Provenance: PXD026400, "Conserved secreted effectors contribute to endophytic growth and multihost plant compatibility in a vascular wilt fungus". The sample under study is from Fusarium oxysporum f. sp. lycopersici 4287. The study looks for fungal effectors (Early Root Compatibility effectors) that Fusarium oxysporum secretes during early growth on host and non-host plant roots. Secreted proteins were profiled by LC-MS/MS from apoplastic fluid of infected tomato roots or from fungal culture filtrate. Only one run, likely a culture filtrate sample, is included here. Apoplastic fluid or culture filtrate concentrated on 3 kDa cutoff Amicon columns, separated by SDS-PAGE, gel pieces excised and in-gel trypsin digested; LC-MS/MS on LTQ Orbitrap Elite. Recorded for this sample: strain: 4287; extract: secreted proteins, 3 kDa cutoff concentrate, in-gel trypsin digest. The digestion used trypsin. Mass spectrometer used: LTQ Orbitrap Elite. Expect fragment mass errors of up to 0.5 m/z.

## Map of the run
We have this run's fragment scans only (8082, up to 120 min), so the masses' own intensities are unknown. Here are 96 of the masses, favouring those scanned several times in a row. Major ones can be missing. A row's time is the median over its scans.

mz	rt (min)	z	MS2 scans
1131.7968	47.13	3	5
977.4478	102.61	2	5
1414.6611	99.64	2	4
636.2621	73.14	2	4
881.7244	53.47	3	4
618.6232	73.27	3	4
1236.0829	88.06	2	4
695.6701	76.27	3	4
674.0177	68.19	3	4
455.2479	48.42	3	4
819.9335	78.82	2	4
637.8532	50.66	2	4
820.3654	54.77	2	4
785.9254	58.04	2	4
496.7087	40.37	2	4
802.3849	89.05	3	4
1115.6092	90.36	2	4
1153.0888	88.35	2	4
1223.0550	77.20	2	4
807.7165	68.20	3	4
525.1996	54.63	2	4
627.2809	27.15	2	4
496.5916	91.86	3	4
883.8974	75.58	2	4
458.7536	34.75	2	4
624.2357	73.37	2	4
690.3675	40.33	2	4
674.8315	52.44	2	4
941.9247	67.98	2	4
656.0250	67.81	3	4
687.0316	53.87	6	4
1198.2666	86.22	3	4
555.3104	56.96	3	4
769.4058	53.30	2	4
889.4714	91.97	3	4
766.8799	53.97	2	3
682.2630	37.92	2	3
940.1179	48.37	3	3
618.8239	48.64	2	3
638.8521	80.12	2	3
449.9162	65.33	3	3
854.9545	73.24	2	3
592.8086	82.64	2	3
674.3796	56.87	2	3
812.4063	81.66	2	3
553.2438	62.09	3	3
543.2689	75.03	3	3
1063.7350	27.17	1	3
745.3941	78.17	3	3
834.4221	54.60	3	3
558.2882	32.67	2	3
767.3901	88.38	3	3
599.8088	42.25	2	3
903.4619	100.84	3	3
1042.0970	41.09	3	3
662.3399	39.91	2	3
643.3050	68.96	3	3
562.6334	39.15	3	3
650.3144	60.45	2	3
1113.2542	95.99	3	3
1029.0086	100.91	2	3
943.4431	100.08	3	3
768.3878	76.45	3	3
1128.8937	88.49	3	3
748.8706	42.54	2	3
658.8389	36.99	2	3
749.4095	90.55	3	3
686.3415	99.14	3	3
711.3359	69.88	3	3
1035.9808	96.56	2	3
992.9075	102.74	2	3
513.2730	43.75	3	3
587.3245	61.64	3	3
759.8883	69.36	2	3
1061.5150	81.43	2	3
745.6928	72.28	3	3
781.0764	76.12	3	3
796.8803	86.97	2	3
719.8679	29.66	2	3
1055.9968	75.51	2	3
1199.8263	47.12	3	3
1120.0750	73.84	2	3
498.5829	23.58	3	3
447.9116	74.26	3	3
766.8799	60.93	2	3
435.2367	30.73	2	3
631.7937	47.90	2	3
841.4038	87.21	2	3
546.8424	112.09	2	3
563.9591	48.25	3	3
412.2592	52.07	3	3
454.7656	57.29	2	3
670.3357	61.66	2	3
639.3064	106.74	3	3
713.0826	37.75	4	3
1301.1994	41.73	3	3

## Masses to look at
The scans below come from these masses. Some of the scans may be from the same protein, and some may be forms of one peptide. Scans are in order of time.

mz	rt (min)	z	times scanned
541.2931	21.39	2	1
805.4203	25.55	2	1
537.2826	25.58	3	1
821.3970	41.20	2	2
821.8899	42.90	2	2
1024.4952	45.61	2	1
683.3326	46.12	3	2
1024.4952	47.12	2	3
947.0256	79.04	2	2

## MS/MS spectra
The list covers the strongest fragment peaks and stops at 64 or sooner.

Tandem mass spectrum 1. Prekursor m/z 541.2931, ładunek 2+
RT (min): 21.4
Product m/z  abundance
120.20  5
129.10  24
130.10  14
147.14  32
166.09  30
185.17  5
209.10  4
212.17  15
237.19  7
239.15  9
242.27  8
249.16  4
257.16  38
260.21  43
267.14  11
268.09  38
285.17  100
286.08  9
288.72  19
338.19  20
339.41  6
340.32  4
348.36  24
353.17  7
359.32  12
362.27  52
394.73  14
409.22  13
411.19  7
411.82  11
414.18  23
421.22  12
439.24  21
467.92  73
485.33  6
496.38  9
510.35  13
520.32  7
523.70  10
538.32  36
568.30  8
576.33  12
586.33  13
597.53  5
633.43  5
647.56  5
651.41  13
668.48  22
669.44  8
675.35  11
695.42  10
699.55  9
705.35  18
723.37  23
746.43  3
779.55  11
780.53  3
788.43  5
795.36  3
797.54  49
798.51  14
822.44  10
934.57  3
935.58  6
Peptide: FHEATHVLK
Posterior probability: 0.99
Annotated peaks: 285.17: b2, 467.92: y8(2+), 362.27: b6(2+), 797.54: y7, 260.21: y2, 257.16: a2, 147.14: y1, 129.10: y1-H2O, 723.37: b6, 414.18: b3, 668.48: y6, 705.35: b6-H2O, 798.51: y7+i, 651.41: y6-NH3, 586.33: b5, 359.32: y3, 411.82: b7(2+), 267.14: b2-H2O, 822.44: b7, 496.38: y4, 242.27: y2-H2O, 669.44: y6+i, 568.30: b5-H2O, 935.58: b8, 485.33: b4, 597.53: y5, 934.57: y8

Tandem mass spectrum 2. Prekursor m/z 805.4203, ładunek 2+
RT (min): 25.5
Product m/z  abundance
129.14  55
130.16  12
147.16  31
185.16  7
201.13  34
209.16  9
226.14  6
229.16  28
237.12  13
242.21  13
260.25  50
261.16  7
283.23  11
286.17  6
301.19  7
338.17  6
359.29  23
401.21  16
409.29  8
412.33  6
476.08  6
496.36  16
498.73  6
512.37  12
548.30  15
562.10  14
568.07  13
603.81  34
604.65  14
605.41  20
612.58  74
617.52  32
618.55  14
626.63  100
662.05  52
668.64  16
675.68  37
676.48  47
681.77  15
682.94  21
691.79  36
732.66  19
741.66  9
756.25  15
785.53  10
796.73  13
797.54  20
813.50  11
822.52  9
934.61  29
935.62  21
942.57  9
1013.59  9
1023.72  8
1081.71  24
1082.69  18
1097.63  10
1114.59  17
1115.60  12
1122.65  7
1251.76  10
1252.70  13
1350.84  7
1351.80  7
Compared with scan 1, the neutral mass is about 528.25 Da heavier. Shared peaks include scan 1's y1, y2, y3, y4, y6, y7 and y8. Shifted by that mass: scan 1's b2 to 813.50 (b7 here), b3 to 942.57 (b8 here), b4 to 1013.59 (b9 here), b5 to 1114.59 (b10 here), b6 to 1251.76 (b11 here).
Peptide: VEGDKFHEATHVLK
Posterior probability: 0.99
Annotated peaks: 626.63: b11(2+), 129.14: y1-H2O, 260.25: y2, 676.48: b6, 691.79: y12(2+), 201.13: a2, 147.16: y1, 934.61: y8, 229.16: b2, 1081.71: y9, 359.29: y3, 935.62: y8+i, 797.54: y7, 605.41: y10(2+), 732.66: b13(2+), 1082.69: y9+i, 1114.59: b10, 668.64: y6, 401.21: b4, 496.36: y4, 242.21: y2-H2O, 796.73: precursor-H2O(2+), 1115.60: b10+i, 512.37: b5-NH3, 813.50: b7, 1251.76: b11, 1097.63: b10-NH3, 1013.59: b9, 942.57: b8, 1350.84: b12, 286.17: b3

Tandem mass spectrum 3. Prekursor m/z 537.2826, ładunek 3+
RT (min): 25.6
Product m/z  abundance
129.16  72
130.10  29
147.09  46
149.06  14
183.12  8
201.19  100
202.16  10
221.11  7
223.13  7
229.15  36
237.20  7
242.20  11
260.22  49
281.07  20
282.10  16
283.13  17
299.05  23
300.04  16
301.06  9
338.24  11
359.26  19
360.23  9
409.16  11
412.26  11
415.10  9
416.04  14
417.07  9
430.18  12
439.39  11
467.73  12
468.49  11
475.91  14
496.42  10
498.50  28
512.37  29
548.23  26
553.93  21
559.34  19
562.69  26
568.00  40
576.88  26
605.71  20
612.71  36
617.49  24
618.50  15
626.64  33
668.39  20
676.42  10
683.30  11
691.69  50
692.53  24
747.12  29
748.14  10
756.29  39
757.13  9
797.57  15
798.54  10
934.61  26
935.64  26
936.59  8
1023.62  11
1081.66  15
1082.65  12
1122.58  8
Same neutral mass as scan 2, at another charge and at about the same time. The peaks in common include scan 2's y2, y3, y4, y6, y7, y8, y9 and y12(2+).
Peptide: VEGDKFHEATHVLK
Posterior probability: 0.99
Annotated peaks: 201.19: a2, 129.16: y1-H2O, 691.69: y12(2+), 260.22: y2, 147.09: y1, 756.29: y13(2+), 229.15: b2, 626.64: b11(2+), 934.61: y8, 617.49: b11-H2O(2+), 668.39: y6, 359.26: y3, 797.57: y7, 1081.66: y9, 467.73: y8(2+), 1082.65: y9+i, 242.20: y2-H2O, 798.54: y7+i, 496.42: y4

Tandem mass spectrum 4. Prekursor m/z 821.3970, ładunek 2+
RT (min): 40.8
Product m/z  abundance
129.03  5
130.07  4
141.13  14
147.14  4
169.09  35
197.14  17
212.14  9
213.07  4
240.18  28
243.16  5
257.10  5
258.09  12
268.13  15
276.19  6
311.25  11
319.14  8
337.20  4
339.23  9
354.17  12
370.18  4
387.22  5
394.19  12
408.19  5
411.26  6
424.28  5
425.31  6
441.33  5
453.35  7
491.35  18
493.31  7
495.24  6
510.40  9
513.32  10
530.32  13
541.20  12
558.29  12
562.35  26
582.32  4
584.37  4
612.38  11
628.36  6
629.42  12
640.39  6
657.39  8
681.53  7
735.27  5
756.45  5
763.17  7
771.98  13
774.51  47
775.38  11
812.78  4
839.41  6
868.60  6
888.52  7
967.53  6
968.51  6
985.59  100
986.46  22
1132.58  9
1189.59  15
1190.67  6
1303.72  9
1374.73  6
Peptide: VPAANGFPNPDASQEK
Posterior probability: 0.99
Annotated peaks: 985.59: y9, 774.51: y7, 169.09: a2, 240.18: a3, 562.35: y5, 986.46: y9+i, 491.35: y4, 197.14: b2, 268.13: b3, 1189.59: y11, 771.98: y15(2+), 629.42: a7, 258.09: y2-H2O, 775.38: y7+i, 311.25: a4, 1303.72: y12, 339.23: b4, 510.40: b6, 1132.58: y10, 657.39: b7, 888.52: y8, 453.35: b5, 968.51: y9-NH3, 425.31: a5, 868.60: b9, 276.19: y2, 640.39: b7-NH3, 1374.73: y13, 1190.67: y11+i, 967.53: y9-H2O, 756.45: y7-H2O, 387.22: y3-NH3, 129.03: y1-H2O, 147.14: y1

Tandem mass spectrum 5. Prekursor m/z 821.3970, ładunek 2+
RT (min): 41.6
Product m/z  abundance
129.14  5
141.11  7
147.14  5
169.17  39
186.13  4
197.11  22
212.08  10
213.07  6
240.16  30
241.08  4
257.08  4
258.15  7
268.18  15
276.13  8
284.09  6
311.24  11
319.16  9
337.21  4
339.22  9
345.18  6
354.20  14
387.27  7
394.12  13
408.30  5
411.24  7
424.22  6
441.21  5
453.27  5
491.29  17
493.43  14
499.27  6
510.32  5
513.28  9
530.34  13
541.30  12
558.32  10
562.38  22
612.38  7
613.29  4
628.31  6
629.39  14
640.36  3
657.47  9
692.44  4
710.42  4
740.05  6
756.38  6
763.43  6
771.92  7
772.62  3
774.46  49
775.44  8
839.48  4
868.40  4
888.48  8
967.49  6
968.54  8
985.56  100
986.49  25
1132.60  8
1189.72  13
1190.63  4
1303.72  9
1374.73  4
The same precursor as scan 4. Shared peaks include scan 4's y7, y8, y9, y10, y11, y12, y13 and y15(2+).
Peptide: VPAANGFPNPDASQEK
Posterior probability: 0.99
Annotated peaks: 985.56: y9, 774.46: y7, 169.17: a2, 240.16: a3, 986.49: y9+i, 197.11: b2, 562.38: y5, 491.29: y4, 268.18: b3, 629.39: a7, 493.43: y9(2+) or b6-NH3, 1189.72: y11, 311.24: a4, 1303.72: y12, 339.22: b4, 657.47: b7, 968.54: y9-NH3, 276.13: y2, 888.48: y8, 1132.60: y10, 775.44: y7+i, 387.27: y3-NH3, 771.92: y15(2+), 258.15: y2-H2O, 967.49: y9-H2O, 756.38: y7-H2O, 510.32: b6, 453.27: b5, 129.14: y1-H2O, 147.14: y1, 868.40: b9, 1190.63: y11+i, 1374.73: y13, 640.36: b7-NH3

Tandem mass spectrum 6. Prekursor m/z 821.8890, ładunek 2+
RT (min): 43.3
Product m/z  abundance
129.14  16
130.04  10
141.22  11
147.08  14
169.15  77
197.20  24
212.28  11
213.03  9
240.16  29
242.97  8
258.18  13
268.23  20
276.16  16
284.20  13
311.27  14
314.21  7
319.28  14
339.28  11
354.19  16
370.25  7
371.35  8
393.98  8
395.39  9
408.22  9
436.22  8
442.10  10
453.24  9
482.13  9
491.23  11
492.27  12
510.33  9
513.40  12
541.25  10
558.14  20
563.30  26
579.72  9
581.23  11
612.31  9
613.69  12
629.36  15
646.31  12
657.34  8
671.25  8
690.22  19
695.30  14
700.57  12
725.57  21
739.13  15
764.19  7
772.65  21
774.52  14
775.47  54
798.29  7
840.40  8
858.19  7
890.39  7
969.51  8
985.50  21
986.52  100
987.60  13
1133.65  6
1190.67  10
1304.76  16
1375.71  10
Against scan 4, the neutral mass is about 0.98 Da heavier. The peaks in common include that scan's b2, b3, b4, b5, b6, b7, y1 and y2.
Peptide: VPAANGFPNPDASQ[Deamidated]EK
Posterior probability: 0.90
Annotated peaks: 986.52: y9, 169.15: a2, 775.47: y7, 240.16: a3, 563.30: y5, 197.20: b2, 772.65: y15(2+), 268.23: b3, 276.16: y2, 1304.76: y12, 129.14: y1-H2O, 629.36: a7, 147.08: y1, 311.27: a4, 987.60: y9+i, 258.18: y2-H2O, 492.27: y4 or b6-H2O, 339.28: b4, 1190.67: y11, 1375.71: y13, 510.33: b6, 453.24: b5, 657.34: b7, 969.51: y9-NH3

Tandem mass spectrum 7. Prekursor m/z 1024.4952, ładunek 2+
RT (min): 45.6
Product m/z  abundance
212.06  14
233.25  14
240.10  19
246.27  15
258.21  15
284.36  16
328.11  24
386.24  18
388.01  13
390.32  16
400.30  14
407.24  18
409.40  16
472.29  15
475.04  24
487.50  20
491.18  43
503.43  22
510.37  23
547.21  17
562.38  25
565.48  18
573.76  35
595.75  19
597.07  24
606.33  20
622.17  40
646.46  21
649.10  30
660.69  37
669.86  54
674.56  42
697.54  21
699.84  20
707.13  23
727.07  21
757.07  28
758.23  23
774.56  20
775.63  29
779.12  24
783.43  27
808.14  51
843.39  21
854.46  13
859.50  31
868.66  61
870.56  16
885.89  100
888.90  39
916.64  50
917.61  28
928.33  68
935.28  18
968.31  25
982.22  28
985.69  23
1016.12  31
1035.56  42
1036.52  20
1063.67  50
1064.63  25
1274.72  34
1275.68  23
Against scan 4, the neutral mass is about 406.20 Da heavier. Recurring here: that scan's y4, y5, y7 and y9. Moved by the same mass: scan 4's b3 to 674.56 (b6 here), b5 to 859.50 (b8 here), b6 to 916.64 (b9 here), b7 to 1063.67 (b10 here), b9 to 1274.72 (b12 here).
Peptide: SYRVPAANGFPNPDASQEK
Posterior probability: 0.99
Annotated peaks: 1063.67: b10, 916.64: b9, 491.18: y4, 674.56: b6, 1274.72: b12, 859.50: b8, 917.61: b9+i, 562.38: y5, 1064.63: b10+i, 1275.68: b12+i, 985.69: y9, 646.46: a6, 774.56: y7, 386.24: y3-H2O, 407.24: b3, 390.32: b3-NH3, 870.56: y8-H2O, 258.21: y2-H2O, 233.25: b2-H2O

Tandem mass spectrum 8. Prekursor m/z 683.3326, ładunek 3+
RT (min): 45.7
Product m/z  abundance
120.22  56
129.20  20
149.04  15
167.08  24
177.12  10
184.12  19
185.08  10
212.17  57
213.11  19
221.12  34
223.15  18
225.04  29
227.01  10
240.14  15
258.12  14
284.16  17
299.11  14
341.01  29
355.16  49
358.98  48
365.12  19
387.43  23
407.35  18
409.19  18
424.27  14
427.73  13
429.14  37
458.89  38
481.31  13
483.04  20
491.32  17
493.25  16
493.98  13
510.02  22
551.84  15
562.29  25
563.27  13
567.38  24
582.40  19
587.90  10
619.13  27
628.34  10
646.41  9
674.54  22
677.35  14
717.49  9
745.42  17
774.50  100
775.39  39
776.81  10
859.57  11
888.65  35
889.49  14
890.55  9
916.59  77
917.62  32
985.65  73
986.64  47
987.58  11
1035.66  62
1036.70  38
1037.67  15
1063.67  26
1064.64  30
The same neutral mass as scan 7, in a different charge state and at about the same time. The peaks in common include that scan's b6, b8, b9, b10, y4, y5, y7 and y9.
Peptide: SYRVPAANGFPNPDASQEK
Posterior probability: 0.99
Annotated peaks: 774.50: y7, 916.59: b9, 985.65: y9, 120.22: imm. F, 986.64: y9+i, 775.39: y7+i, 458.89: b9(2+), 888.65: y8, 917.62: b9+i, 1063.67: b10, 562.29: y5, 674.54: b6, 129.20: y1-H2O, 223.15: a2, 407.35: b3, 491.32: y4, 745.42: b7, 493.25: y9(2+), 677.35: y6, 889.49: y8+i, 859.57: b8, 717.49: a7

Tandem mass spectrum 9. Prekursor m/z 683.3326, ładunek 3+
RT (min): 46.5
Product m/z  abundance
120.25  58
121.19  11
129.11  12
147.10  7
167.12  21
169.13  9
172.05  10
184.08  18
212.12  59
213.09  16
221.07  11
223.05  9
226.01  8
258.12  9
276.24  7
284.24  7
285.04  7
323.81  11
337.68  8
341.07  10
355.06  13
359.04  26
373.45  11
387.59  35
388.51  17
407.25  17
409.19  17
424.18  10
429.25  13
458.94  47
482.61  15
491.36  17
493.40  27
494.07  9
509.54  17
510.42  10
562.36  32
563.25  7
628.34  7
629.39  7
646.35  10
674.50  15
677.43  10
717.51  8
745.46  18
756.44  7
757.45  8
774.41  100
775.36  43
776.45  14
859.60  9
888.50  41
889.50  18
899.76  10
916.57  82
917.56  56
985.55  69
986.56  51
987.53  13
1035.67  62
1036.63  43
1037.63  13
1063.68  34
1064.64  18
Same precursor as scan 8. The peaks in common include scan 8's b10, y4, y5, y6, y7, y8, y9 and y9(2+).
Peptide: SYRVPAANGFPNPDASQEK
Posterior probability: 0.99
Annotated peaks: 774.41: y7, 916.57: b9, 985.55: y9, 120.25: imm. F, 917.56: b9+i, 986.56: y9+i, 458.94: b9(2+), 775.36: y7+i, 888.50: y8, 1063.68: b10, 562.36: y5, 493.40: y9(2+), 745.46: b7, 889.50: y8+i, 1064.64: b10+i, 407.25: b3, 491.36: y4, 674.50: b6, 373.45: b7(2+), 677.43: y6, 899.76: y17(2+), 859.60: b8, 717.51: a7, 757.45: y7-NH3, 337.68: b6(2+), 756.44: y7-H2O, 563.25: y5+i, 147.10: y1, 276.24: y2

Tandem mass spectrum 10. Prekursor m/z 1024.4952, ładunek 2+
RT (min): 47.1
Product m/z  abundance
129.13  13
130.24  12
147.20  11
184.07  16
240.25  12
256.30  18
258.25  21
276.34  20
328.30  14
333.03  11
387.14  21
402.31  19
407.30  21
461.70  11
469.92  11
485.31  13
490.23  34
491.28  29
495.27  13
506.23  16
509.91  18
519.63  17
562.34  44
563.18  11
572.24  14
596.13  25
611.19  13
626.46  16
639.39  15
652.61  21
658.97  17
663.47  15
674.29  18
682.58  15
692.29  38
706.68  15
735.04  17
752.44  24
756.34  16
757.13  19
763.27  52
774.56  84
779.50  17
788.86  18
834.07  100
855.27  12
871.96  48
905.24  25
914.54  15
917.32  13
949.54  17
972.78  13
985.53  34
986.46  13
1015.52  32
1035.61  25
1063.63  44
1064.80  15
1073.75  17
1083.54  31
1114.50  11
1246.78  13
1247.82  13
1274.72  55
Same precursor as scan 7, but 2 min later. Shared peaks include that scan's b3, b10, b12, y4, y5, y7 and y9.
Peptide: SYRVPAANGFPNPDASQEK
Posterior probability: 0.99
Annotated peaks: 774.56: y7, 1274.72: b12, 562.34: y5, 1063.63: b10, 985.53: y9, 1015.52: precursor-H2O(2+), 491.28: y4, 1035.61: a10, 407.30: b3, 258.25: y2-H2O, 652.61: y12(2+), 276.34: y2, 779.50: b15(2+), 506.23: b4, 1064.80: b10+i, 129.13: y1-H2O, 986.46: y9+i, 563.18: y5+i, 147.20: y1

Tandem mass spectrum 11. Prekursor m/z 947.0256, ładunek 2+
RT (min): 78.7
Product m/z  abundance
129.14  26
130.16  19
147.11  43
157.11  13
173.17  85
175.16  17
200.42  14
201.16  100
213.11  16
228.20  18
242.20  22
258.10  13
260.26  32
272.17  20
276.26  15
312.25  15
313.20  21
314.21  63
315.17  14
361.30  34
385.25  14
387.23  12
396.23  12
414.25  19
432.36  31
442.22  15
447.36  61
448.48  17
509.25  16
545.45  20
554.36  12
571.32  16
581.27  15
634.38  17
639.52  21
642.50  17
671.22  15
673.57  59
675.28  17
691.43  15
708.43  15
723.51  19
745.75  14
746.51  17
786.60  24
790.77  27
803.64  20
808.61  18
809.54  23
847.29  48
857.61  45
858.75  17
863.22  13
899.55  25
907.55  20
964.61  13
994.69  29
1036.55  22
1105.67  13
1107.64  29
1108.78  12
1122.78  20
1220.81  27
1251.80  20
Peptide: TVLAQEEQHAIGALATLK
Posterior probability: 0.99
Annotated peaks: 201.16: b2, 173.17: a2, 314.21: b3, 673.57: y7, 847.29: y16(2+), 857.61: y9, 147.11: y1, 361.30: y3, 260.26: y2, 432.36: y4, 1107.64: b10, 994.69: y10, 790.77: y15(2+), 1220.81: b11, 129.14: y1-H2O, 899.55: b8, 786.60: y8, 1036.55: b9, 242.20: y2-H2O, 639.52: b12(2+), 1251.80: y12, 545.45: y5, 1122.78: y11, 858.75: y9+i, 642.50: b6, 385.25: b4, 1105.67: y11-NH3, 1108.78: b10+i, 554.36: b10(2+)

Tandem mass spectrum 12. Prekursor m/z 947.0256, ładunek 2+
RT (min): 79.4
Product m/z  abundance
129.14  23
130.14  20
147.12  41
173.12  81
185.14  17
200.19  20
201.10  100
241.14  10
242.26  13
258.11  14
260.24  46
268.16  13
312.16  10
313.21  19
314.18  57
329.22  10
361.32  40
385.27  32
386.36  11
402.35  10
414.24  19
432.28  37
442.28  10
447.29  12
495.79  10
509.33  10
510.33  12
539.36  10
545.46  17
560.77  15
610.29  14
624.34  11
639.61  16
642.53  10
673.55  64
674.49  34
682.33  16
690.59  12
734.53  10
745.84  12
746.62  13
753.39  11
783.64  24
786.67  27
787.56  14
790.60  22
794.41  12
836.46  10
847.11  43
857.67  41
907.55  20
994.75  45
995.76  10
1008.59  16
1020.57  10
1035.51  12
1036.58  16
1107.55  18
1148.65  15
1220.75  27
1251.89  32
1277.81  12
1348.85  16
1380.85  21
Same precursor as scan 11. Recurring here: that scan's y5, y7, y8, y9, y10, y12, y15(2+) and y16(2+).
Peptide: TVLAQEEQHAIGALATLK
Posterior probability: 0.99
Annotated peaks: 201.10: b2, 173.12: a2, 673.55: y7, 314.18: b3, 260.24: y2, 994.75: y10, 847.11: y16(2+), 857.67: y9, 147.12: y1, 361.32: y3, 432.28: y4, 674.49: y7+i, 1251.89: y12, 385.27: b4, 1220.75: b11, 786.67: y8, 129.14: y1-H2O, 790.60: y15(2+), 1380.85: y13, 1107.55: b10, 545.46: y5, 639.61: b12(2+), 1036.58: b9, 1348.85: b13, 787.56: y8+i, 242.26: y2-H2O, 1277.81: b12, 624.34: b6-H2O, 386.36: b4+i, 753.39: b7-H2O, 995.76: y10+i, 642.53: b6

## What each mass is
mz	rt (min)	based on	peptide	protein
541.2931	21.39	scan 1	FHEATHVLK	Late sexual development protein (A0A0J9VWV5)
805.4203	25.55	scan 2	VEGDKFHEATHVLK	Late sexual development protein (A0A0J9VWV5)
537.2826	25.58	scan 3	VEGDKFHEATHVLK	Late sexual development protein (A0A0J9VWV5)
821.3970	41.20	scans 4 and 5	VPAANGFPNPDASQEK	Late sexual development protein (A0A0J9VWV5)
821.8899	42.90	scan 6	VPAANGFPNPDASQ[Deamidated]EK	Late sexual development protein (A0A0J9VWV5)
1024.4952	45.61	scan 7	SYRVPAANGFPNPDASQEK	Late sexual development protein (A0A0J9VWV5)
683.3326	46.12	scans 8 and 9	SYRVPAANGFPNPDASQEK	Late sexual development protein (A0A0J9VWV5)
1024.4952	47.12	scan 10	SYRVPAANGFPNPDASQEK	Late sexual development protein (A0A0J9VWV5)
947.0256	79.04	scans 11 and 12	TVLAQEEQHAIGALATLK	Late sexual development protein (A0A0J9VWV5)

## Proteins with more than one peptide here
- Scans 1, 2, 3, 4, 5, 6, 7, 8, 9, 10, 11 and 12: 5 peptides of Late sexual development protein (FOXG_13854, A0A0J9VWV5). These scans cover residues 24-42 and 99-130 of its 367 residues.